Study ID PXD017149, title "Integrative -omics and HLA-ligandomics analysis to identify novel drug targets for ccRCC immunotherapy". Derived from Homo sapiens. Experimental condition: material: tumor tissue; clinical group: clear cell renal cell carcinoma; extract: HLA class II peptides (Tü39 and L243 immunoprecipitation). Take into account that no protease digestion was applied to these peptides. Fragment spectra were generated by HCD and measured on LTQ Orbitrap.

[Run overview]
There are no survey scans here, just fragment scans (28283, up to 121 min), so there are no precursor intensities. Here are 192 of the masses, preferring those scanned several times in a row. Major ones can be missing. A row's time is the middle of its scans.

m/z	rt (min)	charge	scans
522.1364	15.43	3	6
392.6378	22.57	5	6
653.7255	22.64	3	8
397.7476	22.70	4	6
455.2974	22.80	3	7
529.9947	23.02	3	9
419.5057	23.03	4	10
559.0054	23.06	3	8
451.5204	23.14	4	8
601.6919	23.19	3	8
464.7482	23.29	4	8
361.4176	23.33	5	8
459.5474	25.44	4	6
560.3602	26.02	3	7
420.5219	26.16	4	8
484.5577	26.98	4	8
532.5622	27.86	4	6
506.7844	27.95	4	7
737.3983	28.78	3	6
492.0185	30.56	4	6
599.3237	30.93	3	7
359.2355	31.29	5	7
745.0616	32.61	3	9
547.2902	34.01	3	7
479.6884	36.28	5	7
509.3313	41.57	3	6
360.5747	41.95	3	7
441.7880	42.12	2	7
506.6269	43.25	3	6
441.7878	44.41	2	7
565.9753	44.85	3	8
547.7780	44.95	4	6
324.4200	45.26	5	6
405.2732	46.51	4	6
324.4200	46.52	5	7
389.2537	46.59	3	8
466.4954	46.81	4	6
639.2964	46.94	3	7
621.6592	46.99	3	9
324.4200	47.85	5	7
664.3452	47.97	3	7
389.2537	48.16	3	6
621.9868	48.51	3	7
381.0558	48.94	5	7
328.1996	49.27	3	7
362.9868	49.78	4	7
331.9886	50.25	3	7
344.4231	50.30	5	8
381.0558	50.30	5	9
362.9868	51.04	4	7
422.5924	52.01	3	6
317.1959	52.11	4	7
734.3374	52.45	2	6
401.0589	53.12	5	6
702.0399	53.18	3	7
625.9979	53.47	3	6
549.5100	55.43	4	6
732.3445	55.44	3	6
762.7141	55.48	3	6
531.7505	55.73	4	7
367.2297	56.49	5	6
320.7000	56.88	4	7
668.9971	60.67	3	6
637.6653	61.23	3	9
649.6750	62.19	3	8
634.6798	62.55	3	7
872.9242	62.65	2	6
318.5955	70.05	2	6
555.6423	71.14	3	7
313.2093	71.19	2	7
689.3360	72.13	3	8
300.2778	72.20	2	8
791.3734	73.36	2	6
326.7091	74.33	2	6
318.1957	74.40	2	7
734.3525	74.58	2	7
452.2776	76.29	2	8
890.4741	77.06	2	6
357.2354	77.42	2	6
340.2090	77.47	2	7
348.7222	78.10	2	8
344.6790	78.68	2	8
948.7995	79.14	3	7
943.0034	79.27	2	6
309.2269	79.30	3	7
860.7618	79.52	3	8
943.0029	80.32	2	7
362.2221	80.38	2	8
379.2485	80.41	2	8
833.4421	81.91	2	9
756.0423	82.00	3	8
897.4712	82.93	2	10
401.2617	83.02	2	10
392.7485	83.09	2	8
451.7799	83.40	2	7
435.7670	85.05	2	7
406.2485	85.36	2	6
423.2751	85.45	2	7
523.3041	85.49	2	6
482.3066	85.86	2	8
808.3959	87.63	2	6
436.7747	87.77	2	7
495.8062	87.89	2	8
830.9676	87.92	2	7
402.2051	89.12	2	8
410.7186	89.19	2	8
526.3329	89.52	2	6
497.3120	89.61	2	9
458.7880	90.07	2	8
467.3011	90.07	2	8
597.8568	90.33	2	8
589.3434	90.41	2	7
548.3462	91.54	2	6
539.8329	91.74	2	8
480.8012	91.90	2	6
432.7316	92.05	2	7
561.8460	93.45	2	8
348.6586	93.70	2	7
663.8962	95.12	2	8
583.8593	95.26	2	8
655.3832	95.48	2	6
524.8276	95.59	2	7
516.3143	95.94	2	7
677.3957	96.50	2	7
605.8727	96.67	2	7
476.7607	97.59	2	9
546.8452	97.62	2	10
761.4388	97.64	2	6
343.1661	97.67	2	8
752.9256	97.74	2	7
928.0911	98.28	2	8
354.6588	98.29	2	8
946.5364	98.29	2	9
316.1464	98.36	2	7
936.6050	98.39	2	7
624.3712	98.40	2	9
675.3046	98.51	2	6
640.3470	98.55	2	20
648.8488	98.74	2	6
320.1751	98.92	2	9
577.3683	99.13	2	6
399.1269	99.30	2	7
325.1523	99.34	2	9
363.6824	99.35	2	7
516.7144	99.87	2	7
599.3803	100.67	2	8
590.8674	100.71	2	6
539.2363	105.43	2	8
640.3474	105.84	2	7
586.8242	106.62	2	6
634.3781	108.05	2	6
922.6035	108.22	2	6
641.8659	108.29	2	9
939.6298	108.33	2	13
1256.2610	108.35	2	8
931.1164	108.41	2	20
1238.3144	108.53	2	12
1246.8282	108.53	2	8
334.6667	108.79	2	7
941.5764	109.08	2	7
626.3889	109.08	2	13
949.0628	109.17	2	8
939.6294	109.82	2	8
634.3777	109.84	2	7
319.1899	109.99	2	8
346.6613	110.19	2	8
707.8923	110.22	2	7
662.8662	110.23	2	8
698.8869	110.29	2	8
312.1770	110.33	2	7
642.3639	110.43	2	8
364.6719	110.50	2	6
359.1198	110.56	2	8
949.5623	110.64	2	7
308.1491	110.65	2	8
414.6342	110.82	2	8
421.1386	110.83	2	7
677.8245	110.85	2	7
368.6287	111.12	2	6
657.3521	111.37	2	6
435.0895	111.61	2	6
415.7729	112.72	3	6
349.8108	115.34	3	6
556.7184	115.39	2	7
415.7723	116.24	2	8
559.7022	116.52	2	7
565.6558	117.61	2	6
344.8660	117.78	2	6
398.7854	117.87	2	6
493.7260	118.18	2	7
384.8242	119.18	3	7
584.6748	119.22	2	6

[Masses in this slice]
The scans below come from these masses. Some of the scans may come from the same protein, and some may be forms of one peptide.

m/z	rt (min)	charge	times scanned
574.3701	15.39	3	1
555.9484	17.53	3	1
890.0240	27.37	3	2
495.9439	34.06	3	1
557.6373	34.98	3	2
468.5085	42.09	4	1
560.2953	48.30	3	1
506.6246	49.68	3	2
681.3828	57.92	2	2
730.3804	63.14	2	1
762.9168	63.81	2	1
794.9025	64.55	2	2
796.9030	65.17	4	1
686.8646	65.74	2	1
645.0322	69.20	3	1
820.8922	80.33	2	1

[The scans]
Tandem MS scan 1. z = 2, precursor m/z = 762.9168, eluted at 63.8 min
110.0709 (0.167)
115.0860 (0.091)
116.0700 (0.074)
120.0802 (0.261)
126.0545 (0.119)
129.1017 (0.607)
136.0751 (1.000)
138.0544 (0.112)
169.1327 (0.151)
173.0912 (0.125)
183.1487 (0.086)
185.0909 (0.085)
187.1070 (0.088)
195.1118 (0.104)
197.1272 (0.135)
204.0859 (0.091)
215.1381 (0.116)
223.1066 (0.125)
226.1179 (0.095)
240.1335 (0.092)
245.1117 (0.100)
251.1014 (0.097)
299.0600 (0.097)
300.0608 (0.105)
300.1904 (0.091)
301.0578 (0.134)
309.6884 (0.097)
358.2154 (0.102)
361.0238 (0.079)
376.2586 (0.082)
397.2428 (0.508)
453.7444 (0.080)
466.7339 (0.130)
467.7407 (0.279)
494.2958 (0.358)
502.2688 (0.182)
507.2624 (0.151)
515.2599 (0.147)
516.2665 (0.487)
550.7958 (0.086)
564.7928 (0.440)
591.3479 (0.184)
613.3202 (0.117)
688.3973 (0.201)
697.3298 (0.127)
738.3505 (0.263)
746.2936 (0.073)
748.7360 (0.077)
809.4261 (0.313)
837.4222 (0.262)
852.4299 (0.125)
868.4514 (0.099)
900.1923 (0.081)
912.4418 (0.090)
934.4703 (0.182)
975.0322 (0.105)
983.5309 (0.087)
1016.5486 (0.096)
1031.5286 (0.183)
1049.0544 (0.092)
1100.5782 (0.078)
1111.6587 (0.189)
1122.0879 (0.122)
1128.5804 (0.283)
Proposed sequence: YSYPARVPPPPPIA
Certainty: 0.99
Protein: Heterogeneous nuclear ribonucleoproteins C1/C2 (HNRNPC, P07910)
Identified fragments:
110.0709 (0.167) none
115.0860 (0.091) none
116.0700 (0.074) none
120.0802 (0.261) none
126.0545 (0.119) none
129.1017 (0.607) none
136.0751 (1.000) immonium Y
138.0544 (0.112) none
169.1327 (0.151) internal VP-CO
173.0912 (0.125) none
183.1487 (0.086) none
185.0909 (0.085) none
187.1070 (0.088) none
195.1118 (0.104) internal PP
197.1272 (0.135) internal VP
204.0859 (0.091) none
215.1381 (0.116) none
223.1066 (0.125) a2
226.1179 (0.095) none
240.1335 (0.092) none
245.1117 (0.100) none
251.1014 (0.097) b2
299.0600 (0.097) none
300.0608 (0.105) none
300.1904 (0.091) y3
301.0578 (0.134) none
309.6884 (0.097) none
358.2154 (0.102) none
361.0238 (0.079) none
376.2586 (0.082) none
397.2428 (0.508) y4
453.7444 (0.080) none
466.7339 (0.130) none
467.7407 (0.279) b8 2+
494.2958 (0.358) y5
502.2688 (0.182) none
507.2624 (0.151) b9-H2O 2+
515.2599 (0.147) none
516.2665 (0.487) b9 2+
550.7958 (0.086) none
564.7928 (0.440) b10 2+
591.3479 (0.184) y6
613.3202 (0.117) b11 2+
688.3973 (0.201) y7
697.3298 (0.127) none
738.3505 (0.263) b6
746.2936 (0.073) none
748.7360 (0.077) none
809.4261 (0.313) a7
837.4222 (0.262) b7
852.4299 (0.125) none
868.4514 (0.099) none
900.1923 (0.081) none
912.4418 (0.090) none
934.4703 (0.182) b8
975.0322 (0.105) none
983.5309 (0.087) none
1016.5486 (0.096) none
1031.5286 (0.183) b9
1049.0544 (0.092) none
1100.5782 (0.078) a10
1111.6587 (0.189) y11
1122.0879 (0.122) none
1128.5804 (0.283) b10

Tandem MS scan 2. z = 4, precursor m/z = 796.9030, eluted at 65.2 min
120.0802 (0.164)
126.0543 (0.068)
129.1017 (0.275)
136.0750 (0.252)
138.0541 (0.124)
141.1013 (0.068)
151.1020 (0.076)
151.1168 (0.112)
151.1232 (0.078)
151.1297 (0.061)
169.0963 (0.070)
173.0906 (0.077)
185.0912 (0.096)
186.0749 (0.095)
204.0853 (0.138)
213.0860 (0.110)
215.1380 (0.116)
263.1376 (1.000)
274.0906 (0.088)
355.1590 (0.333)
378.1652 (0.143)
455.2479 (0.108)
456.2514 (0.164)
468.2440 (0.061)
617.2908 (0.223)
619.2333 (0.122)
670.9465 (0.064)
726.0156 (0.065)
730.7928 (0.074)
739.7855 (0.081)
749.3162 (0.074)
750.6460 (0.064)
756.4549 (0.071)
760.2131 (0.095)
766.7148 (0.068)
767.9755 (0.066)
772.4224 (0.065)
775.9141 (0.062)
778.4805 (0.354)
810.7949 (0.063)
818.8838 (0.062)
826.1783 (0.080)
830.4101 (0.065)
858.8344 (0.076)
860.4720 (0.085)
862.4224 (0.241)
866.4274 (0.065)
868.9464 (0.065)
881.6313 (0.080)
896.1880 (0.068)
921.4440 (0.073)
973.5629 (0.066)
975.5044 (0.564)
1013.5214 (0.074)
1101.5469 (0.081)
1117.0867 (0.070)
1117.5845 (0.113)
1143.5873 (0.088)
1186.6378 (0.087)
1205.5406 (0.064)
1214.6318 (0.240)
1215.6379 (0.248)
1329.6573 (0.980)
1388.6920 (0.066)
Proposed sequence: none found

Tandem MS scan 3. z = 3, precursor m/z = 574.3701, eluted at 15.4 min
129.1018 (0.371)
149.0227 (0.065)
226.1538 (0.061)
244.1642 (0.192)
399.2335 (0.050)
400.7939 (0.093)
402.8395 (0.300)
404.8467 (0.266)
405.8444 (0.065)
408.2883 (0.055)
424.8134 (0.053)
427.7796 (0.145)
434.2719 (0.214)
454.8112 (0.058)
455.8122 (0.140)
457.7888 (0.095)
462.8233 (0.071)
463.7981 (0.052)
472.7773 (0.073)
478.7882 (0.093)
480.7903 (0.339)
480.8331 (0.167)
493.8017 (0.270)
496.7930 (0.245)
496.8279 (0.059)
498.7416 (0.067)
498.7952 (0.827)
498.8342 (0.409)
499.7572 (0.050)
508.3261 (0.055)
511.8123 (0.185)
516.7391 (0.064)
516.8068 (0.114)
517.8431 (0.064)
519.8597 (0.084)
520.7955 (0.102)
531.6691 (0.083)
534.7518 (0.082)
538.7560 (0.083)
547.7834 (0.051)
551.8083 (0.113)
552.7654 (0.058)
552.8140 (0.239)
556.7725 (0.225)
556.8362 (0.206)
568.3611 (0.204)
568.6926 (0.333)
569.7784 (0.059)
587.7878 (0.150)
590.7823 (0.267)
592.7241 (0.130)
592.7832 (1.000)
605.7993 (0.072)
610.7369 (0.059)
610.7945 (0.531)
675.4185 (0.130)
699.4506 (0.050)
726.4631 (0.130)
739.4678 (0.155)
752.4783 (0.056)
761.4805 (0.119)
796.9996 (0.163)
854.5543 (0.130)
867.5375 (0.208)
Proposed sequence: KAGAAKAKKPAGAAKKPK
Certainty: 0.90
Protein: Histone H1.4 (H1-4, P10412)
Identified fragments:
129.1018 (0.371) y1-H2O
149.0227 (0.065) none
226.1538 (0.061) y2-H2O
244.1642 (0.192) y2
399.2335 (0.050) b5
400.7939 (0.093) none
402.8395 (0.300) none
404.8467 (0.266) none
405.8444 (0.065) none
408.2883 (0.055) none
424.8134 (0.053) none
427.7796 (0.145) b9 2+
434.2719 (0.214) y9 2+
454.8112 (0.058) none
455.8122 (0.140) none
457.7888 (0.095) none
462.8233 (0.071) none
463.7981 (0.052) none
472.7773 (0.073) none
478.7882 (0.093) none
480.7903 (0.339) none
480.8331 (0.167) none
493.8017 (0.270) none
496.7930 (0.245) none
496.8279 (0.059) none
498.7416 (0.067) none
498.7952 (0.827) none
498.8342 (0.409) none
499.7572 (0.050) none
508.3261 (0.055) none
511.8123 (0.185) none
516.7391 (0.064) none
516.8068 (0.114) none
517.8431 (0.064) none
519.8597 (0.084) none
520.7955 (0.102) none
531.6691 (0.083) y17 3+
534.7518 (0.082) none
538.7560 (0.083) none
547.7834 (0.051) none
551.8083 (0.113) none
552.7654 (0.058) none
552.8140 (0.239) none
556.7725 (0.225) none
556.8362 (0.206) none
568.3611 (0.204) p-H2O 3+
568.6926 (0.333) p-NH3 3+
569.7784 (0.059) none
587.7878 (0.150) none
590.7823 (0.267) none
592.7241 (0.130) none
592.7832 (1.000) none
605.7993 (0.072) none
610.7369 (0.059) none
610.7945 (0.531) none
675.4185 (0.130) b15 2+
699.4506 (0.050) y7
726.4631 (0.130) b8
739.4678 (0.155) b16 2+
752.4783 (0.056) none
761.4805 (0.119) y16 2+
796.9996 (0.163) y17 2+
854.5543 (0.130) b9
867.5375 (0.208) y9

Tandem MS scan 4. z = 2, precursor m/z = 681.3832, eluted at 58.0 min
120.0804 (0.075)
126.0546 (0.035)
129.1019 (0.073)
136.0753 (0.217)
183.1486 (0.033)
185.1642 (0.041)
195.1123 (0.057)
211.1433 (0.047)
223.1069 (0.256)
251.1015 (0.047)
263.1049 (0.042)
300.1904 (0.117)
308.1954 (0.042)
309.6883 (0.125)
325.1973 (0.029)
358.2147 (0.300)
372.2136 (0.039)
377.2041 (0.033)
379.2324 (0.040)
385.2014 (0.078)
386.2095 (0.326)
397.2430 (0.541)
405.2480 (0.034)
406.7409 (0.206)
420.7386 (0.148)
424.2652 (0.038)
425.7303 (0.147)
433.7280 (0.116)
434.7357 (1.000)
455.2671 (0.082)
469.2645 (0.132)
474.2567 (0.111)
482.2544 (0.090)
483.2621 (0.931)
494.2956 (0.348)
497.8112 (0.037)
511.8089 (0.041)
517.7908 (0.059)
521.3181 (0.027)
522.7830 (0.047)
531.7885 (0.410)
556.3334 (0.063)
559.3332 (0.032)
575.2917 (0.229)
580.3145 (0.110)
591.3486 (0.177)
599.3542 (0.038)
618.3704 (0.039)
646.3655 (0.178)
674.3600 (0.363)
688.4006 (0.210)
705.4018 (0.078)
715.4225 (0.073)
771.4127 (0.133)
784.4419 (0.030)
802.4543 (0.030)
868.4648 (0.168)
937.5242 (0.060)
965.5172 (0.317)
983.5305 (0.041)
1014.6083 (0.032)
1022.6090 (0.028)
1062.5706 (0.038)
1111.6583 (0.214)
Compared with scan 1, this peptide measures about 163.07 Da lighter. Shared peaks include scan 1's y3, y4, y5, y6, y7 and y11. Moved by the same mass, divided by the ion's charge: scan 1's b6 to 575.2917 (b5 here), b7 to 674.3600 (b6 here), b8 to 771.4127 (b7 here), b8 2+ to 386.2095 (b7 2+ here), b9 to 868.4648 (b8 here).
Proposed sequence: SYPARVPPPPPIA
Certainty: 0.99
Protein: Heterogeneous nuclear ribonucleoproteins C1/C2 (HNRNPC, P07910)
Identified fragments:
120.0804 (0.075) none
126.0546 (0.035) none
129.1019 (0.073) none
136.0753 (0.217) immonium Y
183.1486 (0.033) internal PI-CO
185.1642 (0.041) none
195.1123 (0.057) internal PP
211.1433 (0.047) internal PI
223.1069 (0.256) a2
251.1015 (0.047) b2
263.1049 (0.042) none
300.1904 (0.117) y3
308.1954 (0.042) internal PPI
309.6883 (0.125) none
325.1973 (0.029) internal PAR
358.2147 (0.300) none
372.2136 (0.039) none
377.2041 (0.033) b7-H2O 2+
379.2324 (0.040) y4-H2O
385.2014 (0.078) none
386.2095 (0.326) b7 2+
397.2430 (0.541) y4
405.2480 (0.034) internal PPPI
406.7409 (0.206) none
420.7386 (0.148) none
424.2652 (0.038) internal PARV
425.7303 (0.147) b8-H2O 2+
433.7280 (0.116) none
434.7357 (1.000) b8 2+
455.2671 (0.082) none
469.2645 (0.132) none
474.2567 (0.111) b9-H2O 2+
482.2544 (0.090) none
483.2621 (0.931) b9 2+
494.2956 (0.348) y5
497.8112 (0.037) none
511.8089 (0.041) none
517.7908 (0.059) none
521.3181 (0.027) internal PARVP
522.7830 (0.047) b10-H2O 2+
531.7885 (0.410) b10 2+
556.3334 (0.063) y11 2+
559.3332 (0.032) none
575.2917 (0.229) b5
580.3145 (0.110) b11 2+
591.3486 (0.177) y6
599.3542 (0.038) internal PPPPPI
618.3704 (0.039) internal PARVPP
646.3655 (0.178) a6
674.3600 (0.363) b6
688.4006 (0.210) y7
705.4018 (0.078) none
715.4225 (0.073) none
771.4127 (0.133) b7
784.4419 (0.030) none
802.4543 (0.030) none
868.4648 (0.168) b8
937.5242 (0.060) a9
965.5172 (0.317) b9
983.5305 (0.041) none
1014.6083 (0.032) y10
1022.6090 (0.028) none
1062.5706 (0.038) b10
1111.6583 (0.214) y11

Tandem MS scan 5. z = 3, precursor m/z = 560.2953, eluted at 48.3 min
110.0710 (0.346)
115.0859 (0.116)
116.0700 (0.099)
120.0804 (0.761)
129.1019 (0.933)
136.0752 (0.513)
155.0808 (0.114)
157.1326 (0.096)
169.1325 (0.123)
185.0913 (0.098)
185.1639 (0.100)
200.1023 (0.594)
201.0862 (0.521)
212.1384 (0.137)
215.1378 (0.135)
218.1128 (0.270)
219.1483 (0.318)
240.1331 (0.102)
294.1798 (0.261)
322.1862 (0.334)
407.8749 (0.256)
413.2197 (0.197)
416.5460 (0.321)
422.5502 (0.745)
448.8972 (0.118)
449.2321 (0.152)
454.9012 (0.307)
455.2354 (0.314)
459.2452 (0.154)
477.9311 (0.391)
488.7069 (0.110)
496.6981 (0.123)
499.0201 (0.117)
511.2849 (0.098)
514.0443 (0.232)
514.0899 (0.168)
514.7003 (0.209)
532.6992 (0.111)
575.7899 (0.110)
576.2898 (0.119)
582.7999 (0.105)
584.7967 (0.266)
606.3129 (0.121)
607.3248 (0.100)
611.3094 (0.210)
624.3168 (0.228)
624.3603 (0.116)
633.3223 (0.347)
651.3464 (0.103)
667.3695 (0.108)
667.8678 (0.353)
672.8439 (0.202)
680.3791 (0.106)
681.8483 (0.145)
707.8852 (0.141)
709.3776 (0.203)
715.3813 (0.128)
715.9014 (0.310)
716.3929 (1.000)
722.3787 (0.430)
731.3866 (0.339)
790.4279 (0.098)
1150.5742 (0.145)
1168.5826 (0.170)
Proposed sequence: LAHHFGKEFTPPVQA
Certainty: 0.99
Protein: Hemoglobin subunit beta (HBB, P68871) (or a close relative)
Identified fragments:
110.0710 (0.346) immonium H
115.0859 (0.116) none
116.0700 (0.099) none
120.0804 (0.761) immonium F
129.1019 (0.933) none
136.0752 (0.513) none
155.0808 (0.114) none
157.1326 (0.096) a2
169.1325 (0.123) none
185.0913 (0.098) none
185.1639 (0.100) none
200.1023 (0.594) y2-H2O
201.0862 (0.521) y2-NH3
212.1384 (0.137) none
215.1378 (0.135) none
218.1128 (0.270) y2
219.1483 (0.318) none
240.1331 (0.102) none
294.1798 (0.261) internal PPV
322.1862 (0.334) b3
407.8749 (0.256) none
413.2197 (0.197) none
416.5460 (0.321) none
422.5502 (0.745) none
448.8972 (0.118) none
449.2321 (0.152) none
454.9012 (0.307) none
455.2354 (0.314) none
459.2452 (0.154) b4
477.9311 (0.391) none
488.7069 (0.110) none
496.6981 (0.123) none
499.0201 (0.117) none
511.2849 (0.098) y5
514.0443 (0.232) none
514.0899 (0.168) none
514.7003 (0.209) none
532.6992 (0.111) none
575.7899 (0.110) b10-H2O 2+
576.2898 (0.119) b10-H2O 2+ isotope
582.7999 (0.105) none
584.7967 (0.266) b10 2+
606.3129 (0.121) b5
607.3248 (0.100) none
611.3094 (0.210) none
624.3168 (0.228) b11-H2O 2+
624.3603 (0.116) none
633.3223 (0.347) b11 2+
651.3464 (0.103) none
667.3695 (0.108) none
667.8678 (0.353) none
672.8439 (0.202) b12-H2O 2+
680.3791 (0.106) none
681.8483 (0.145) b12 2+
707.8852 (0.141) none
709.3776 (0.203) none
715.3813 (0.128) none
715.9014 (0.310) none
716.3929 (1.000) none
722.3787 (0.430) b13-H2O 2+
731.3866 (0.339) b13 2+
790.4279 (0.098) none
1150.5742 (0.145) b10-H2O
1168.5826 (0.170) b10

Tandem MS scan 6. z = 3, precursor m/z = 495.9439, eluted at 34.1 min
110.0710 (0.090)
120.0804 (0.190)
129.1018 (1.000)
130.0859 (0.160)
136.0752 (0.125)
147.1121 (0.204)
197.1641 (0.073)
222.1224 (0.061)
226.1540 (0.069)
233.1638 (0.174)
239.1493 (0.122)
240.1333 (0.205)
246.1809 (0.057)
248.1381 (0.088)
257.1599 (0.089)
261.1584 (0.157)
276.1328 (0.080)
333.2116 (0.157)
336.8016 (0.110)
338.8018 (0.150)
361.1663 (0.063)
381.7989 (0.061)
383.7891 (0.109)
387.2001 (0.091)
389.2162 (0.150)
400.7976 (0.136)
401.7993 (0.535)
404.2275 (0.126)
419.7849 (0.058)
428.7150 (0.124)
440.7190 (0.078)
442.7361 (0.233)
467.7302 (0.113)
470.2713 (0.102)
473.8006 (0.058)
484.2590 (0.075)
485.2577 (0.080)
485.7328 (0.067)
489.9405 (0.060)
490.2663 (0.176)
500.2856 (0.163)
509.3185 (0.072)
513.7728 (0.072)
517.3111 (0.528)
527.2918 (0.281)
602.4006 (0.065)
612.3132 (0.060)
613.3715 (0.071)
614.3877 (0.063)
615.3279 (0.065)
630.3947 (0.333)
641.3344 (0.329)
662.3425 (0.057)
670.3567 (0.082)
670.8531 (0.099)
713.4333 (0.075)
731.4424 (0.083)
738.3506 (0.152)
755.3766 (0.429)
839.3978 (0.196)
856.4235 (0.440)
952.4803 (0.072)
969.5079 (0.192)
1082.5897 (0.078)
Proposed sequence: KQFLLTNNGHSVK
Certainty: 0.99
Protein: Carbonic anhydrase 12 (CA12, O43570)
Identified fragments:
110.0710 (0.090) immonium H
120.0804 (0.190) b2-H2O 2+
129.1018 (1.000) y1-H2O
130.0859 (0.160) y1-NH3
136.0752 (0.125) none
147.1121 (0.204) y1
197.1641 (0.073) none
222.1224 (0.061) none
226.1540 (0.069) none
233.1638 (0.174) internal FL-CO
239.1493 (0.122) b2-H2O
240.1333 (0.205) b2-NH3
246.1809 (0.057) y2
248.1381 (0.088) internal QF-CO
257.1599 (0.089) b2
261.1584 (0.157) internal FL
276.1328 (0.080) internal QF
333.2116 (0.157) y3
336.8016 (0.110) none
338.8018 (0.150) none
361.1663 (0.063) none
381.7989 (0.061) none
383.7891 (0.109) none
387.2001 (0.091) b3-NH3
389.2162 (0.150) internal QFL
400.7976 (0.136) none
401.7993 (0.535) none
404.2275 (0.126) b3
419.7849 (0.058) none
428.7150 (0.124) y8 2+
440.7190 (0.078) none
442.7361 (0.233) none
467.7302 (0.113) none
470.2713 (0.102) y4
473.8006 (0.058) none
484.2590 (0.075) none
485.2577 (0.080) y9 2+
485.7328 (0.067) none
489.9405 (0.060) p-H2O 3+
490.2663 (0.176) p-NH3 3+
500.2856 (0.163) b4-NH3
509.3185 (0.072) none
513.7728 (0.072) none
517.3111 (0.528) b4
527.2918 (0.281) y5
602.4006 (0.065) a5
612.3132 (0.060) b11-NH3 2+
613.3715 (0.071) b5-NH3
614.3877 (0.063) none
615.3279 (0.065) y11 2+
630.3947 (0.333) b5
641.3344 (0.329) y6
662.3425 (0.057) none
670.3567 (0.082) b12 2+
670.8531 (0.099) y12-NH3 2+
713.4333 (0.075) b6-H2O
731.4424 (0.083) b6
738.3506 (0.152) y7-NH3
755.3766 (0.429) y7
839.3978 (0.196) y8-NH3
856.4235 (0.440) y8
952.4803 (0.072) y9-NH3
969.5079 (0.192) y9
1082.5897 (0.078) y10

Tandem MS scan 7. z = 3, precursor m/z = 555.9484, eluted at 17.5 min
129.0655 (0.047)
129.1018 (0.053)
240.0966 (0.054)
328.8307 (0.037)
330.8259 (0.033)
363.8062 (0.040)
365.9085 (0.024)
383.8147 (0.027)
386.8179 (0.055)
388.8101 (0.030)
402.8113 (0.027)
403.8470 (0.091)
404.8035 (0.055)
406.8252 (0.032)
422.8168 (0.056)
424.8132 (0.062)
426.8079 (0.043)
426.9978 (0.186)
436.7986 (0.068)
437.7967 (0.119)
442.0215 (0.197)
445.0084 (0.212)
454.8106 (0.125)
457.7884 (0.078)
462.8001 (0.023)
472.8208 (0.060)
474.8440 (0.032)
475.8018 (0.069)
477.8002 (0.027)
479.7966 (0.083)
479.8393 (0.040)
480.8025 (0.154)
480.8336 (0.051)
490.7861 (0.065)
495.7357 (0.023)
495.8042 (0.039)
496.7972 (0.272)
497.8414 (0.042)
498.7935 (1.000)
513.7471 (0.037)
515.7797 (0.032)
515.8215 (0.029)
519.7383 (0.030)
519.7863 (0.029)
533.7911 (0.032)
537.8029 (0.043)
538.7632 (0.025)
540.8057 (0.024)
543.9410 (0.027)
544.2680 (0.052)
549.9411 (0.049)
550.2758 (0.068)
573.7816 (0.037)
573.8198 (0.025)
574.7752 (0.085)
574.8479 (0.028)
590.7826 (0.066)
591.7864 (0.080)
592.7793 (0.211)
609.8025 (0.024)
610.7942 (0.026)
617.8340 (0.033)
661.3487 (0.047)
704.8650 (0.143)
Proposed sequence: EQSSSSVKKDETNVK
Certainty: 0.90
Protein: Heterogeneous nuclear ribonucleoproteins C1/C2 (HNRNPC, P07910)
Identified fragments:
129.0655 (0.047) none
129.1018 (0.053) y1-H2O
240.0966 (0.054) b2-H2O
328.8307 (0.037) none
330.8259 (0.033) none
363.8062 (0.040) none
365.9085 (0.024) none
383.8147 (0.027) none
386.8179 (0.055) none
388.8101 (0.030) none
402.8113 (0.027) none
403.8470 (0.091) none
404.8035 (0.055) none
406.8252 (0.032) none
422.8168 (0.056) none
424.8132 (0.062) none
426.8079 (0.043) none
426.9978 (0.186) none
436.7986 (0.068) none
437.7967 (0.119) none
442.0215 (0.197) none
445.0084 (0.212) none
454.8106 (0.125) none
457.7884 (0.078) none
462.8001 (0.023) none
472.8208 (0.060) none
474.8440 (0.032) none
475.8018 (0.069) none
477.8002 (0.027) none
479.7966 (0.083) none
479.8393 (0.040) none
480.8025 (0.154) none
480.8336 (0.051) none
490.7861 (0.065) none
495.7357 (0.023) none
495.8042 (0.039) none
496.7972 (0.272) none
497.8414 (0.042) none
498.7935 (1.000) none
513.7471 (0.037) none
515.7797 (0.032) none
515.8215 (0.029) none
519.7383 (0.030) none
519.7863 (0.029) none
533.7911 (0.032) none
537.8029 (0.043) none
538.7632 (0.025) b10 2+
540.8057 (0.024) none
543.9410 (0.027) none
544.2680 (0.052) none
549.9411 (0.049) p-H2O 3+
550.2758 (0.068) p-NH3 3+
573.7816 (0.037) none
573.8198 (0.025) none
574.7752 (0.085) none
574.8479 (0.028) none
590.7826 (0.066) none
591.7864 (0.080) none
592.7793 (0.211) none
609.8025 (0.024) none
610.7942 (0.026) none
617.8340 (0.033) y11 2+
661.3487 (0.047) y12 2+
704.8650 (0.143) y13 2+

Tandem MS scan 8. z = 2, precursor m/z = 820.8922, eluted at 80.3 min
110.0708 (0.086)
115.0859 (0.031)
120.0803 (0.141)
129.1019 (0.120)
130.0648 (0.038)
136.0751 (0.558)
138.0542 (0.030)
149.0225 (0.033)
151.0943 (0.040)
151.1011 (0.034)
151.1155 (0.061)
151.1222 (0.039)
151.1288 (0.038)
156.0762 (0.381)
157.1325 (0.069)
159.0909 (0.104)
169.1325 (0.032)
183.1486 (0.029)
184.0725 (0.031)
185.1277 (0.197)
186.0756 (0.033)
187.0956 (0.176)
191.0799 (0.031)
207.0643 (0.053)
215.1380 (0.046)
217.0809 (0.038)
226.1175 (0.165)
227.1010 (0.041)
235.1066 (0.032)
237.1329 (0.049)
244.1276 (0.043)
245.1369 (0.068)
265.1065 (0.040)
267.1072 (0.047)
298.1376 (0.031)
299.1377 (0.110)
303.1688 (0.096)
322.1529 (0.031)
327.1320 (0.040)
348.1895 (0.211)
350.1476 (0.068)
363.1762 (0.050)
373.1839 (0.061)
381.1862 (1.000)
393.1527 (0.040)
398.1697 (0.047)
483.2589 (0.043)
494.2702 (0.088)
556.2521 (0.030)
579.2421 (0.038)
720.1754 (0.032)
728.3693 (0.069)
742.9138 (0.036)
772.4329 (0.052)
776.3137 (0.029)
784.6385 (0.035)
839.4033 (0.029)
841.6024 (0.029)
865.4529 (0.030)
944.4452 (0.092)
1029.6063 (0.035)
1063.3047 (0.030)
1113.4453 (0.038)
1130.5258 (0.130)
Proposed sequence: IAYYWSEFSIPQH
Certainty: 0.99
Protein: Suppressor of tumorigenicity 14 protein (ST14, Q9Y5Y6)
Identified fragments:
110.0708 (0.086) immonium H
115.0859 (0.031) none
120.0803 (0.141) immonium F
129.1019 (0.120) none
130.0648 (0.038) none
136.0751 (0.558) immonium Y
138.0542 (0.030) none
149.0225 (0.033) none
151.0943 (0.040) none
151.1011 (0.034) none
151.1155 (0.061) none
151.1222 (0.039) none
151.1288 (0.038) none
156.0762 (0.381) y1
157.1325 (0.069) a2
159.0909 (0.104) immonium W
169.1325 (0.032) none
183.1486 (0.029) none
184.0725 (0.031) none
185.1277 (0.197) b2
186.0756 (0.033) none
187.0956 (0.176) none
191.0799 (0.031) none
207.0643 (0.053) none
215.1380 (0.046) none
217.0809 (0.038) internal SE
226.1175 (0.165) internal PQ
227.1010 (0.041) none
235.1066 (0.032) internal AY
237.1329 (0.049) none
244.1276 (0.043) none
245.1369 (0.068) none
265.1065 (0.040) none
267.1072 (0.047) y2-NH3
298.1376 (0.031) none
299.1377 (0.110) internal YY-CO
303.1688 (0.096) none
322.1529 (0.031) internal YW-CO
327.1320 (0.040) internal YY
348.1895 (0.211) b3
350.1476 (0.068) internal YW
363.1762 (0.050) y3-H2O
373.1839 (0.061) none
381.1862 (1.000) y3
393.1527 (0.040) none
398.1697 (0.047) internal AYY
483.2589 (0.043) none
494.2702 (0.088) y4
556.2521 (0.030) none
579.2421 (0.038) none
720.1754 (0.032) none
728.3693 (0.069) y6
742.9138 (0.036) none
772.4329 (0.052) none
776.3137 (0.029) none
784.6385 (0.035) none
839.4033 (0.029) y7-H2O
841.6024 (0.029) none
865.4529 (0.030) none
944.4452 (0.092) y8
1029.6063 (0.035) none
1063.3047 (0.030) none
1113.4453 (0.038) none
1130.5258 (0.130) y9

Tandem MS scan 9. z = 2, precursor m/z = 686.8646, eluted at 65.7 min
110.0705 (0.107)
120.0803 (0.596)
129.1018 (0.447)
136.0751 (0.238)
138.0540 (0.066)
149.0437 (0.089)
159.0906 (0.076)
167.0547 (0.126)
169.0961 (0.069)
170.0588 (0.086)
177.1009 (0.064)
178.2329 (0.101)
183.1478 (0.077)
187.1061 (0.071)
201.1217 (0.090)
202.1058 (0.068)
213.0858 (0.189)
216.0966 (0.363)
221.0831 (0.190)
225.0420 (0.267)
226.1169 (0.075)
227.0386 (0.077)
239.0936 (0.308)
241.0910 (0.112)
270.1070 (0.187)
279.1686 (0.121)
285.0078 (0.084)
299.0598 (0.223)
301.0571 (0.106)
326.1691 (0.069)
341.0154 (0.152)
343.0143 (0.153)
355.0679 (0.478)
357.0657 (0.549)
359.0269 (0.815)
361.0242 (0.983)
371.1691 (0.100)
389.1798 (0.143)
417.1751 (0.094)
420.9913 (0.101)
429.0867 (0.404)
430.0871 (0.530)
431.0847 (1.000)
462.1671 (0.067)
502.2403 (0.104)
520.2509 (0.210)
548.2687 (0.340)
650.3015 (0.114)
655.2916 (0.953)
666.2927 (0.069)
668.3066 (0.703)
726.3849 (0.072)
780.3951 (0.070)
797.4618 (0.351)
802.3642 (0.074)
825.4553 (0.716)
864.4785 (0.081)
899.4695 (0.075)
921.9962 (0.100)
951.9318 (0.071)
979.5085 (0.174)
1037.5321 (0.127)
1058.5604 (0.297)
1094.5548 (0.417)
Proposed sequence: TNVPRASVPDGFL
Certainty: 0.99
Protein: Macrophage migration inhibitory factor (MIF, P14174)
Identified fragments:
110.0705 (0.107) none
120.0803 (0.596) immonium F
129.1018 (0.447) none
136.0751 (0.238) none
138.0540 (0.066) none
149.0437 (0.089) none
159.0906 (0.076) none
167.0547 (0.126) none
169.0961 (0.069) none
170.0588 (0.086) none
177.1009 (0.064) none
178.2329 (0.101) none
183.1478 (0.077) none
187.1061 (0.071) none
201.1217 (0.090) none
202.1058 (0.068) none
213.0858 (0.189) none
216.0966 (0.363) b2
221.0831 (0.190) none
225.0420 (0.267) none
226.1169 (0.075) none
227.0386 (0.077) none
239.0936 (0.308) none
241.0910 (0.112) none
270.1070 (0.187) none
279.1686 (0.121) y2
285.0078 (0.084) none
299.0598 (0.223) none
301.0571 (0.106) none
326.1691 (0.069) none
341.0154 (0.152) none
343.0143 (0.153) none
355.0679 (0.478) none
357.0657 (0.549) none
359.0269 (0.815) none
361.0242 (0.983) none
371.1691 (0.100) none
389.1798 (0.143) none
417.1751 (0.094) none
420.9913 (0.101) none
429.0867 (0.404) none
430.0871 (0.530) none
431.0847 (1.000) none
462.1671 (0.067) none
502.2403 (0.104) none
520.2509 (0.210) none
548.2687 (0.340) y5
650.3015 (0.114) none
655.2916 (0.953) none
666.2927 (0.069) none
668.3066 (0.703) none
726.3849 (0.072) b7
780.3951 (0.070) none
797.4618 (0.351) a8
802.3642 (0.074) none
825.4553 (0.716) b8
864.4785 (0.081) none
899.4695 (0.075) none
921.9962 (0.100) none
951.9318 (0.071) none
979.5085 (0.174) none
1037.5321 (0.127) b10
1058.5604 (0.297) y10
1094.5548 (0.417) b11

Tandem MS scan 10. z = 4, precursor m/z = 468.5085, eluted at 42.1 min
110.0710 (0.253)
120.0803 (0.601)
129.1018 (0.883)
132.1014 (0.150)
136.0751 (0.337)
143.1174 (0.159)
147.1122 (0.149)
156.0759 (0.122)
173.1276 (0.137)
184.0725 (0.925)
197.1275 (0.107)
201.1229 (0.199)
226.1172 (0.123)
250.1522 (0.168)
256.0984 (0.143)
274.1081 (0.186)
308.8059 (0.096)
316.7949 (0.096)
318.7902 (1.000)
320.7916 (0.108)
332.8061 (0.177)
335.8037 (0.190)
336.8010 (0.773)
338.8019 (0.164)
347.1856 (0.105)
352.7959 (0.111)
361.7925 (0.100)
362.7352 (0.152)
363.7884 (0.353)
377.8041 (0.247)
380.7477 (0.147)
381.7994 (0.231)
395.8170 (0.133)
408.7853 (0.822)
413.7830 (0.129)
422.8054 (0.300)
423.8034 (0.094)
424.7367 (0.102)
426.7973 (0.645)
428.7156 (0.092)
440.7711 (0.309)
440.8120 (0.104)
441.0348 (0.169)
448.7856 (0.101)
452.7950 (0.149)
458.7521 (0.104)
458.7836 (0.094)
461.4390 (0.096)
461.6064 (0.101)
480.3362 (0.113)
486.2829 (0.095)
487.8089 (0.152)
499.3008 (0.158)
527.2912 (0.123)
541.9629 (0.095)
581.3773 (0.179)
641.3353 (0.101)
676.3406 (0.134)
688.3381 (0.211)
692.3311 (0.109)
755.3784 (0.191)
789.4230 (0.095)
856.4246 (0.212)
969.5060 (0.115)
Relative to scan 6, the neutral mass is about 385.20 Da heavier. Shared peaks include that scan's y1, y5, y6, y7, y8, y8 2+ and y9. Moved by the same mass: scan 6's b3 to 789.4230 (b7 here).
Proposed sequence: LSANKQFLLTNNGHSVK
Certainty: 0.99
Protein: Carbonic anhydrase 12 (CA12, O43570)
Identified fragments:
110.0710 (0.253) immonium H
120.0803 (0.601) immonium F
129.1018 (0.883) y1-H2O
132.1014 (0.150) none
136.0751 (0.337) none
143.1174 (0.159) none
147.1122 (0.149) y1
156.0759 (0.122) none
173.1276 (0.137) a2
184.0725 (0.925) none
197.1275 (0.107) none
201.1229 (0.199) b2
226.1172 (0.123) none
250.1522 (0.168) none
256.0984 (0.143) none
274.1081 (0.186) none
308.8059 (0.096) none
316.7949 (0.096) none
318.7902 (1.000) none
320.7916 (0.108) none
332.8061 (0.177) none
335.8037 (0.190) none
336.8010 (0.773) none
338.8019 (0.164) none
347.1856 (0.105) none
352.7959 (0.111) none
361.7925 (0.100) none
362.7352 (0.152) none
363.7884 (0.353) none
377.8041 (0.247) none
380.7477 (0.147) none
381.7994 (0.231) none
395.8170 (0.133) none
408.7853 (0.822) none
413.7830 (0.129) none
422.8054 (0.300) none
423.8034 (0.094) none
424.7367 (0.102) none
426.7973 (0.645) none
428.7156 (0.092) y8 2+
440.7711 (0.309) none
440.8120 (0.104) none
441.0348 (0.169) none
448.7856 (0.101) none
452.7950 (0.149) none
458.7521 (0.104) none
458.7836 (0.094) none
461.4390 (0.096) none
461.6064 (0.101) none
480.3362 (0.113) none
486.2829 (0.095) none
487.8089 (0.152) none
499.3008 (0.158) none
527.2912 (0.123) y5
541.9629 (0.095) none
581.3773 (0.179) none
641.3353 (0.101) y6
676.3406 (0.134) none
688.3381 (0.211) none
692.3311 (0.109) none
755.3784 (0.191) y7
789.4230 (0.095) b7
856.4246 (0.212) y8
969.5060 (0.115) y9

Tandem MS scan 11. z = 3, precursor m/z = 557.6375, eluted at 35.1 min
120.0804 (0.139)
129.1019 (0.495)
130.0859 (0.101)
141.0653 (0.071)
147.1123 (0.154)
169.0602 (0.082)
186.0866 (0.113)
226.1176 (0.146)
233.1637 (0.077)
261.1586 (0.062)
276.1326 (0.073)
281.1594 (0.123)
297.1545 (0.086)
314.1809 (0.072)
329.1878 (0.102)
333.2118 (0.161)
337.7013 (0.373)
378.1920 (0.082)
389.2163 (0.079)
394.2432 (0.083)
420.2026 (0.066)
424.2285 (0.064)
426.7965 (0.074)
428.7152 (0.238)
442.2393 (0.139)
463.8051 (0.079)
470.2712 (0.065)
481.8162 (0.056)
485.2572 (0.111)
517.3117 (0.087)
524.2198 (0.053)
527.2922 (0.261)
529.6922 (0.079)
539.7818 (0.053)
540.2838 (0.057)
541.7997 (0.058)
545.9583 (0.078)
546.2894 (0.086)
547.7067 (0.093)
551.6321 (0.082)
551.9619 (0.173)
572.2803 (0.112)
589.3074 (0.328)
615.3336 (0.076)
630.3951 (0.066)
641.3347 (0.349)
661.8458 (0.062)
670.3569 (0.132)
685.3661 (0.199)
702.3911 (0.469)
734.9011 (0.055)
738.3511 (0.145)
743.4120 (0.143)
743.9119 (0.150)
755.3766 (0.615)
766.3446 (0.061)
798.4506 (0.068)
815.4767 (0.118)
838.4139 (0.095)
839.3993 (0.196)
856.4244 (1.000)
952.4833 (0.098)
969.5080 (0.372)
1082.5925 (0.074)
Compared with scan 6, the neutral mass is about 185.08 Da heavier. Recurring here: that scan's y6, y7, y8, y8 2+, y9, y9 2+, y10 and y11 2+. Shifted by that mass: scan 6's b2 to 442.2393 (b4 here), b3 to 589.3074 (b5 here), b4 to 702.3911 (b6 here), b5 to 815.4767 (b7 here).
Proposed sequence: ANKQFLLTNNGHSVK
Certainty: 0.99
Protein: Carbonic anhydrase 12 (CA12, O43570)
Identified fragments:
120.0804 (0.139) immonium F
129.1019 (0.495) y1-H2O
130.0859 (0.101) y1-NH3
141.0653 (0.071) none
147.1123 (0.154) y1
169.0602 (0.082) b2-NH3
186.0866 (0.113) b2
226.1176 (0.146) none
233.1637 (0.077) internal FL-CO
261.1586 (0.062) internal FL
276.1326 (0.073) internal QF
281.1594 (0.123) none
297.1545 (0.086) b3-NH3
314.1809 (0.072) b3
329.1878 (0.102) none
333.2118 (0.161) y3
337.7013 (0.373) none
378.1920 (0.082) y7 2+
389.2163 (0.079) internal QFL
394.2432 (0.083) none
420.2026 (0.066) y8-NH3 2+
424.2285 (0.064) b4-H2O
426.7965 (0.074) none
428.7152 (0.238) y8 2+
442.2393 (0.139) b4
463.8051 (0.079) none
470.2712 (0.065) y4
481.8162 (0.056) none
485.2572 (0.111) y9 2+
517.3117 (0.087) internal KQFL
524.2198 (0.053) none
527.2922 (0.261) y5
529.6922 (0.079) none
539.7818 (0.053) none
540.2838 (0.057) none
541.7997 (0.058) y10 2+
545.9583 (0.078) none
546.2894 (0.086) none
547.7067 (0.093) none
551.6321 (0.082) p-H2O 3+
551.9619 (0.173) p-NH3 3+
572.2803 (0.112) b5-NH3
589.3074 (0.328) b5
615.3336 (0.076) y11 2+
630.3951 (0.066) none
641.3347 (0.349) y6
661.8458 (0.062) none
670.3569 (0.132) y12-H2O 2+
685.3661 (0.199) b6-NH3
702.3911 (0.469) b6
734.9011 (0.055) y13-NH3 2+
738.3511 (0.145) y7-NH3
743.4120 (0.143) y13 2+
743.9119 (0.150) y13 2+ isotope
755.3766 (0.615) y7
766.3446 (0.061) none
798.4506 (0.068) b7-NH3
815.4767 (0.118) b7
838.4139 (0.095) y8-H2O
839.3993 (0.196) y8-NH3
856.4244 (1.000) y8
952.4833 (0.098) y9-NH3
969.5080 (0.372) y9
1082.5925 (0.074) y10

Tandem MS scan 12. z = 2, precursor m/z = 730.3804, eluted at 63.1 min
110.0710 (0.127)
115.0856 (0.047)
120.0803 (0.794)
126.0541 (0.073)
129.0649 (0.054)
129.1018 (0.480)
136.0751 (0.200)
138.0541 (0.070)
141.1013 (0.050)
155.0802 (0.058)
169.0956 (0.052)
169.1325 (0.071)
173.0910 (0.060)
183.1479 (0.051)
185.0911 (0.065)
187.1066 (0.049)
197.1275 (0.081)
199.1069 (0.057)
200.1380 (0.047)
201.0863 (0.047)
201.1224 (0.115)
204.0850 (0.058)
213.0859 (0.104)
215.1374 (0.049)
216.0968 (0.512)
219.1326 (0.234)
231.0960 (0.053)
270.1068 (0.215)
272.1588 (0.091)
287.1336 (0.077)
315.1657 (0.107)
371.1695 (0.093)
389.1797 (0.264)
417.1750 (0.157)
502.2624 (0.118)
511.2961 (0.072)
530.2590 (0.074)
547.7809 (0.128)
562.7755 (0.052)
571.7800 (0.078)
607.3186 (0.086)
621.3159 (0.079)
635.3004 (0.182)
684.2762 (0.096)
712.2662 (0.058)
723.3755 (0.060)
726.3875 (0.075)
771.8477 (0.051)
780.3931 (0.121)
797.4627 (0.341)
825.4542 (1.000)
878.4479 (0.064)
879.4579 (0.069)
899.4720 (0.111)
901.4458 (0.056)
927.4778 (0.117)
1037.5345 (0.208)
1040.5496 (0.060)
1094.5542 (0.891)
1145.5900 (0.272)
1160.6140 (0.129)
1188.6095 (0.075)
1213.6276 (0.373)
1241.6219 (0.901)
Compared with scan 9, the neutral mass is about 87.03 Da heavier. Recurring here: scan 9's b2, b7, b8, b10 and b11. Moved by the same mass: scan 9's y5 to 635.3004 (y6 here), y10 to 1145.5900 (y11 here).
Proposed sequence: TNVPRASVPDGFLS
Certainty: 0.99
Protein: Macrophage migration inhibitory factor (MIF, P14174)
Identified fragments:
110.0710 (0.127) none
115.0856 (0.047) none
120.0803 (0.794) immonium F
126.0541 (0.073) none
129.0649 (0.054) none
129.1018 (0.480) none
136.0751 (0.200) none
138.0541 (0.070) none
141.1013 (0.050) none
155.0802 (0.058) none
169.0956 (0.052) internal SV-H2O
169.1325 (0.071) internal VP-CO
173.0910 (0.060) none
183.1479 (0.051) none
185.0911 (0.065) internal PD-CO
187.1066 (0.049) internal SV
197.1275 (0.081) internal VP
199.1069 (0.057) none
200.1380 (0.047) none
201.0863 (0.047) none
201.1224 (0.115) y2-H2O
204.0850 (0.058) none
213.0859 (0.104) internal PD
215.1374 (0.049) none
216.0968 (0.512) b2
219.1326 (0.234) y2
231.0960 (0.053) none
270.1068 (0.215) internal PDG
272.1588 (0.091) none
287.1336 (0.077) none
315.1657 (0.107) b3
371.1695 (0.093) none
389.1797 (0.264) none
417.1750 (0.157) internal PDGF
502.2624 (0.118) none
511.2961 (0.072) internal PRASV
530.2590 (0.074) internal PDGFL
547.7809 (0.128) b11 2+
562.7755 (0.052) none
571.7800 (0.078) none
607.3186 (0.086) none
621.3159 (0.079) b12 2+
635.3004 (0.182) y6
684.2762 (0.096) none
712.2662 (0.058) none
723.3755 (0.060) none
726.3875 (0.075) b7
771.8477 (0.051) none
780.3931 (0.121) none
797.4627 (0.341) a8
825.4542 (1.000) b8
878.4479 (0.064) none
879.4579 (0.069) none
899.4720 (0.111) none
901.4458 (0.056) none
927.4778 (0.117) none
1037.5345 (0.208) b10
1040.5496 (0.060) none
1094.5542 (0.891) b11
1145.5900 (0.272) y11
1160.6140 (0.129) none
1188.6095 (0.075) none
1213.6276 (0.373) a12
1241.6219 (0.901) b12

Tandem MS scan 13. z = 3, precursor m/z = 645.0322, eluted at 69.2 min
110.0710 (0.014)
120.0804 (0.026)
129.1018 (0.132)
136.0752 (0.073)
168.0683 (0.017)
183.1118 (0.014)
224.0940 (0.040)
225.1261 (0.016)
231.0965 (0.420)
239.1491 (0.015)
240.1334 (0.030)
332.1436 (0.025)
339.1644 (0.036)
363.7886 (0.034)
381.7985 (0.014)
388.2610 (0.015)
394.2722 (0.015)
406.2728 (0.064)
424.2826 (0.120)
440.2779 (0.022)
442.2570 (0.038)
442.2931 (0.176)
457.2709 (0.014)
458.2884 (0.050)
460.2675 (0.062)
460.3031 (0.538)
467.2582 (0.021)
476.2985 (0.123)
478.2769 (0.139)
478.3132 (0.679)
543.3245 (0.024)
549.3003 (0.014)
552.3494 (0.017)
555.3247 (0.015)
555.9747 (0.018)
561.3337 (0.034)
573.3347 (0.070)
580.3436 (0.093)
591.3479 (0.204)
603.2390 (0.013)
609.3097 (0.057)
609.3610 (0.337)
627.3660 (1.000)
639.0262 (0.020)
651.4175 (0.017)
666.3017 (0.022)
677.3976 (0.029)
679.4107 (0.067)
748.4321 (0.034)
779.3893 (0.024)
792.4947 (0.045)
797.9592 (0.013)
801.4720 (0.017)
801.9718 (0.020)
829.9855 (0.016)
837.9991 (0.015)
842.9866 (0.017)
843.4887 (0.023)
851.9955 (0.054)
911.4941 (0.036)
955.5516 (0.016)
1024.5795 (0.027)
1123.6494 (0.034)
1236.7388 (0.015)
Proposed sequence: (pyro)-QVQKIVLYAKKVGYTPD
Certainty: 0.99
Protein: Clathrin heavy chain 1 (CLTC, Q00610)
Identified fragments:
110.0710 (0.014) none
120.0804 (0.026) none
129.1018 (0.132) none
136.0752 (0.073) immonium Y
168.0683 (0.017) none
183.1118 (0.014) a2
224.0940 (0.040) none
225.1261 (0.016) b4-H2O 2+
231.0965 (0.420) y2
239.1491 (0.015) none
240.1334 (0.030) none
332.1436 (0.025) y3
339.1644 (0.036) b3
363.7886 (0.034) none
381.7985 (0.014) none
388.2610 (0.015) none
394.2722 (0.015) none
406.2728 (0.064) none
424.2826 (0.120) none
440.2779 (0.022) none
442.2570 (0.038) none
442.2931 (0.176) none
457.2709 (0.014) none
458.2884 (0.050) none
460.2675 (0.062) none
460.3031 (0.538) none
467.2582 (0.021) b4
476.2985 (0.123) none
478.2769 (0.139) b8 2+
478.3132 (0.679) none
543.3245 (0.024) none
549.3003 (0.014) none
552.3494 (0.017) a5
555.3247 (0.015) none
555.9747 (0.018) none
561.3337 (0.034) none
573.3347 (0.070) none
580.3436 (0.093) b5
591.3479 (0.204) none
603.2390 (0.013) none
609.3097 (0.057) none
609.3610 (0.337) none
627.3660 (1.000) none
639.0262 (0.020) p-H2O 3+
651.4175 (0.017) a6
666.3017 (0.022) none
677.3976 (0.029) none
679.4107 (0.067) b6
748.4321 (0.034) none
779.3893 (0.024) y7
792.4947 (0.045) b7
797.9592 (0.013) y14 2+
801.4720 (0.017) b14 2+
801.9718 (0.020) b14 2+ isotope
829.9855 (0.016) none
837.9991 (0.015) none
842.9866 (0.017) b15-H2O 2+
843.4887 (0.023) b15-NH3 2+
851.9955 (0.054) b15 2+
911.4941 (0.036) none
955.5516 (0.016) b8
1024.5795 (0.027) none
1123.6494 (0.034) none
1236.7388 (0.015) none

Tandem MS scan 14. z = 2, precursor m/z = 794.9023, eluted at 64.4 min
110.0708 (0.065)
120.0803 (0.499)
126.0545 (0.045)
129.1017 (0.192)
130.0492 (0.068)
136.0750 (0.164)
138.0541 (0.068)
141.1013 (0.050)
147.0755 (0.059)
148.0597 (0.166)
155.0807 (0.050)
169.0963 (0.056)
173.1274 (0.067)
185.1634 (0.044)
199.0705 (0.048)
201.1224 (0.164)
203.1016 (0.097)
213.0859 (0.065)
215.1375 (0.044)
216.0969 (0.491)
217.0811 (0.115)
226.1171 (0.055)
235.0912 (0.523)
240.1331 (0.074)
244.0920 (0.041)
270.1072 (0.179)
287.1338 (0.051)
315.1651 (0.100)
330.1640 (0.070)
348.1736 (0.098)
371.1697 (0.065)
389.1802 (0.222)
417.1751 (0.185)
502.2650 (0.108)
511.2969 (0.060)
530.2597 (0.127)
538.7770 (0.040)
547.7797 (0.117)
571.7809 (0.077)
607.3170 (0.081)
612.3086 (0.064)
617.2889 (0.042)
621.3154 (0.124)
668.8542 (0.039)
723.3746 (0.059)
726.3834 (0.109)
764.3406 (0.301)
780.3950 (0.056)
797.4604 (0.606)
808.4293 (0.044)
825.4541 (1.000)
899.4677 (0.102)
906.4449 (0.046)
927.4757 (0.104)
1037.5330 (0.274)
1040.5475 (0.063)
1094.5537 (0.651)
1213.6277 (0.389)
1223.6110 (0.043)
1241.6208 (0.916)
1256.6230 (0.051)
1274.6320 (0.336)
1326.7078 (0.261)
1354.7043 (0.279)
Relative to scan 12, this peptide measures about 129.04 Da heavier. Recurring here: that scan's b3, b7, b8, b10, b11, b11 2+, b12 and b12 2+. Shifted by that mass: scan 12's y2 to 348.1736 (y3 here), y6 to 764.3406 (y7 here), y11 to 1274.6320 (y12 here).
Proposed sequence: TNVPRASVPDGFLSE
Certainty: 0.99
Protein: Macrophage migration inhibitory factor (MIF, P14174)
Identified fragments:
110.0708 (0.065) none
120.0803 (0.499) immonium F
126.0545 (0.045) none
129.1017 (0.192) none
130.0492 (0.068) y1-H2O
136.0750 (0.164) none
138.0541 (0.068) none
141.1013 (0.050) none
147.0755 (0.059) none
148.0597 (0.166) y1
155.0807 (0.050) none
169.0963 (0.056) none
173.1274 (0.067) internal LS-CO
185.1634 (0.044) none
199.0705 (0.048) b2-NH3
201.1224 (0.164) internal LS
203.1016 (0.097) none
213.0859 (0.065) internal PD
215.1375 (0.044) none
216.0969 (0.491) b2
217.0811 (0.115) y2-H2O
226.1171 (0.055) none
235.0912 (0.523) y2
240.1331 (0.074) none
244.0920 (0.041) none
270.1072 (0.179) internal PDG
287.1338 (0.051) none
315.1651 (0.100) b3
330.1640 (0.070) y3-H2O
348.1736 (0.098) y3
371.1697 (0.065) none
389.1802 (0.222) none
417.1751 (0.185) internal PDGF
502.2650 (0.108) none
511.2969 (0.060) internal PRASV
530.2597 (0.127) internal PDGFL
538.7770 (0.040) b11-H2O 2+
547.7797 (0.117) b11 2+
571.7809 (0.077) none
607.3170 (0.081) none
612.3086 (0.064) b12-H2O 2+
617.2889 (0.042) internal PDGFLS
621.3154 (0.124) b12 2+
668.8542 (0.039) b13-H2O 2+
723.3746 (0.059) none
726.3834 (0.109) b7
764.3406 (0.301) y7
780.3950 (0.056) none
797.4604 (0.606) a8
808.4293 (0.044) b8-NH3
825.4541 (1.000) b8
899.4677 (0.102) none
906.4449 (0.046) none
927.4757 (0.104) none
1037.5330 (0.274) b10
1040.5475 (0.063) none
1094.5537 (0.651) b11
1213.6277 (0.389) a12
1223.6110 (0.043) b12-H2O
1241.6208 (0.916) b12
1256.6230 (0.051) y12-H2O
1274.6320 (0.336) y12
1326.7078 (0.261) a13
1354.7043 (0.279) b13

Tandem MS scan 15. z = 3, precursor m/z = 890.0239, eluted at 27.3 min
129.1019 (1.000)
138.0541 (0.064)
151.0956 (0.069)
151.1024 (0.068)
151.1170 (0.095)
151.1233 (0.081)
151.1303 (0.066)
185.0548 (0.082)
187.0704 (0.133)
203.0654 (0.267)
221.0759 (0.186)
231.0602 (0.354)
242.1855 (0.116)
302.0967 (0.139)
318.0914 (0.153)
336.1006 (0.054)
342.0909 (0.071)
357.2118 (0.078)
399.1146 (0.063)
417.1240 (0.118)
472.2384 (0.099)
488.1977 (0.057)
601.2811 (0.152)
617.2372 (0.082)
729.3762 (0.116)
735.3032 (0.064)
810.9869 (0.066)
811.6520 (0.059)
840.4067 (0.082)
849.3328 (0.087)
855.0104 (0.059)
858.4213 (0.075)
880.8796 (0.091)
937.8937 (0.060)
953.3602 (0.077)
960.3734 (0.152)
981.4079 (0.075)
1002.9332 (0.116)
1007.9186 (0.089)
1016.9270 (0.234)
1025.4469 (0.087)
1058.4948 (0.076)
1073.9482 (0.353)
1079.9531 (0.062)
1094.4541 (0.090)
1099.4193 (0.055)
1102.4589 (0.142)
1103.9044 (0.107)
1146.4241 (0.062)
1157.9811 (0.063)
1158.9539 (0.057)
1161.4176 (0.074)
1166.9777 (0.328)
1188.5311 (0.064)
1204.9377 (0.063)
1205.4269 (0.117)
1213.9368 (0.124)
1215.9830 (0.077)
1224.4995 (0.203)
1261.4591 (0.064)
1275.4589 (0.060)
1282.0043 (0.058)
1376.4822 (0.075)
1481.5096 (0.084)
Proposed sequence: IKDDEKEAEEGEDDRDSANGEDDS
Certainty: 0.99
Protein: Heterogeneous nuclear ribonucleoproteins C1/C2 (HNRNPC, P07910)
Identified fragments:
129.1019 (1.000) none
138.0541 (0.064) none
151.0956 (0.069) none
151.1024 (0.068) none
151.1170 (0.095) none
151.1233 (0.081) none
151.1303 (0.066) none
185.0548 (0.082) none
187.0704 (0.133) internal EG
203.0654 (0.267) y2-H2O
221.0759 (0.186) y2
231.0602 (0.354) internal DD
242.1855 (0.116) b2
302.0967 (0.139) internal GED
318.0914 (0.153) y3-H2O
336.1006 (0.054) y3
342.0909 (0.071) none
357.2118 (0.078) b3
399.1146 (0.063) none
417.1240 (0.118) internal GEDD
472.2384 (0.099) b4
488.1977 (0.057) internal KDDE
601.2811 (0.152) b5
617.2372 (0.082) none
729.3762 (0.116) b6
735.3032 (0.064) none
810.9869 (0.066) none
811.6520 (0.059) none
840.4067 (0.082) b7-H2O
849.3328 (0.087) none
855.0104 (0.059) none
858.4213 (0.075) b7
880.8796 (0.091) none
937.8937 (0.060) b16 2+
953.3602 (0.077) none
960.3734 (0.152) none
981.4079 (0.075) b17 2+
1002.9332 (0.116) none
1007.9186 (0.089) b18-H2O 2+
1016.9270 (0.234) b18 2+
1025.4469 (0.087) none
1058.4948 (0.076) b9
1073.9482 (0.353) b19 2+
1079.9531 (0.062) none
1094.4541 (0.090) none
1099.4193 (0.055) none
1102.4589 (0.142) b20 2+
1103.9044 (0.107) none
1146.4241 (0.062) none
1157.9811 (0.063) b21-H2O 2+
1158.9539 (0.057) none
1161.4176 (0.074) none
1166.9777 (0.328) b21 2+
1188.5311 (0.064) none
1204.9377 (0.063) y22-H2O 2+
1205.4269 (0.117) y22-NH3 2+
1213.9368 (0.124) y22 2+
1215.9830 (0.077) b22-NH3 2+
1224.4995 (0.203) b22 2+
1261.4591 (0.064) none
1275.4589 (0.060) none
1282.0043 (0.058) b23 2+
1376.4822 (0.075) none
1481.5096 (0.084) y14

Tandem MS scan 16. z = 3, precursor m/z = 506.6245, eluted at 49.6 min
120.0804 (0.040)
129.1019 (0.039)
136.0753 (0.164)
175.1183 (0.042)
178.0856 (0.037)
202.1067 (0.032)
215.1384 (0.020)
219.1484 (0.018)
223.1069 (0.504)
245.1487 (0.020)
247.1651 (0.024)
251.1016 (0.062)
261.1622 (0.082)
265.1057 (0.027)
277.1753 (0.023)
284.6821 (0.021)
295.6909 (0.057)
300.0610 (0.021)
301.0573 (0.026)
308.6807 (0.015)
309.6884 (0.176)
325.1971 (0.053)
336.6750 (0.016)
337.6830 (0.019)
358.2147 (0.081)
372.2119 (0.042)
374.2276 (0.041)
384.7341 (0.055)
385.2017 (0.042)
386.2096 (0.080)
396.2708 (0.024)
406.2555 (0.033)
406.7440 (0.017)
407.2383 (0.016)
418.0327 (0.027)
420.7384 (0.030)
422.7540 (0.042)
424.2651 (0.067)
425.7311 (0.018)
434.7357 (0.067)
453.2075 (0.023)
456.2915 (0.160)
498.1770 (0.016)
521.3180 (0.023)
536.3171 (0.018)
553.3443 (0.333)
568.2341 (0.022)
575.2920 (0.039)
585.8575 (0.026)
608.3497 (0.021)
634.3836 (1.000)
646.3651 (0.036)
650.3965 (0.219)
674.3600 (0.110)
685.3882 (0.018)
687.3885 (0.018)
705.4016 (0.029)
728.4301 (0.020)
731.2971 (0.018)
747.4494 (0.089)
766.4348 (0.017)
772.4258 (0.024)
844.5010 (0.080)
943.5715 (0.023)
Relative to scan 4, the neutral mass is about 156.10 Da heavier. Shared peaks include that scan's b2, b5, b6, b7 2+ and b8 2+. Shifted by that mass: scan 4's y3 to 456.2915 (y4 here), y4 to 553.3443 (y5 here), y5 to 650.3965 (y6 here), y6 to 747.4494 (y7 here), y7 to 844.5010 (y8 here).
Proposed sequence: SYPARVPPPPPIAR
Certainty: 0.99
Protein: Heterogeneous nuclear ribonucleoproteins C1/C2 (HNRNPC, P07910)
Identified fragments:
120.0804 (0.040) none
129.1019 (0.039) none
136.0753 (0.164) immonium Y
175.1183 (0.042) y1
178.0856 (0.037) none
202.1067 (0.032) none
215.1384 (0.020) none
219.1484 (0.018) none
223.1069 (0.504) a2
245.1487 (0.020) none
247.1651 (0.024) none
251.1016 (0.062) b2
261.1622 (0.082) none
265.1057 (0.027) none
277.1753 (0.023) y5 2+
284.6821 (0.021) none
295.6909 (0.057) none
300.0610 (0.021) none
301.0573 (0.026) none
308.6807 (0.015) none
309.6884 (0.176) none
325.1971 (0.053) internal PAR
336.6750 (0.016) none
337.6830 (0.019) b6 2+
358.2147 (0.081) none
372.2119 (0.042) none
374.2276 (0.041) y7 2+
384.7341 (0.055) none
385.2017 (0.042) none
386.2096 (0.080) b7 2+
396.2708 (0.024) none
406.2555 (0.033) none
406.7440 (0.017) none
407.2383 (0.016) none
418.0327 (0.027) none
420.7384 (0.030) none
422.7540 (0.042) y8 2+
424.2651 (0.067) internal PARV
425.7311 (0.018) b8-H2O 2+
434.7357 (0.067) b8 2+
453.2075 (0.023) none
456.2915 (0.160) y4
498.1770 (0.016) none
521.3180 (0.023) internal PARVP
536.3171 (0.018) y5-NH3
553.3443 (0.333) y5
568.2341 (0.022) none
575.2920 (0.039) b5
585.8575 (0.026) y11 2+
608.3497 (0.021) none
634.3836 (1.000) y12 2+
646.3651 (0.036) a6
650.3965 (0.219) y6
674.3600 (0.110) b6
685.3882 (0.018) none
687.3885 (0.018) none
705.4016 (0.029) none
728.4301 (0.020) none
731.2971 (0.018) none
747.4494 (0.089) y7
766.4348 (0.017) none
772.4258 (0.024) none
844.5010 (0.080) y8
943.5715 (0.023) y9

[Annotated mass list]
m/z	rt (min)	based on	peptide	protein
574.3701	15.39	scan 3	KAGAAKAKKPAGAAKKPK	H1-4
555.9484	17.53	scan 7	EQSSSSVKKDETNVK	HNRNPC
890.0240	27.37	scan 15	IKDDEKEAEEGEDDRDSANGEDDS	HNRNPC
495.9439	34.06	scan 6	KQFLLTNNGHSVK	CA12
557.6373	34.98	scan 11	ANKQFLLTNNGHSVK	CA12
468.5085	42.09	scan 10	LSANKQFLLTNNGHSVK	CA12
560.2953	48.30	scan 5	LAHHFGKEFTPPVQA	HBB (or a close relative)
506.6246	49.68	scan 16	SYPARVPPPPPIAR	HNRNPC
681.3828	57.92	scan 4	SYPARVPPPPPIA	HNRNPC
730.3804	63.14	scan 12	TNVPRASVPDGFLS	MIF
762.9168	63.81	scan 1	YSYPARVPPPPPIA	HNRNPC
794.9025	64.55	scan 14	TNVPRASVPDGFLSE	MIF
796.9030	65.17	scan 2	unassigned	-
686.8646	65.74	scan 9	TNVPRASVPDGFL	MIF
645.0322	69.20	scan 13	(pyro)-QVQKIVLYAKKVGYTPD	CLTC
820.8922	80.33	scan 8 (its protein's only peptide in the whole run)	IAYYWSEFSIPQH	ST14 (rests on one peptide)

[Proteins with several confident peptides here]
- Scans 1, 4, 7, 15 and 16: 5 peptides of Heterogeneous nuclear ribonucleoproteins C1/C2 (HNRNPC, P07910). These scans cover residues 137-151, 236-250 and 283-306 of its 306 residues.
- Scans 6, 10 and 11: 3 peptides of Carbonic anhydrase 12 (CA12, O43570). These scans cover residues 81-97 of its 354 residues.
- Scans 9, 12 and 14: 3 peptides of Macrophage migration inhibitory factor (MIF, P14174). These scans cover residues 8-22 of its 115 residues.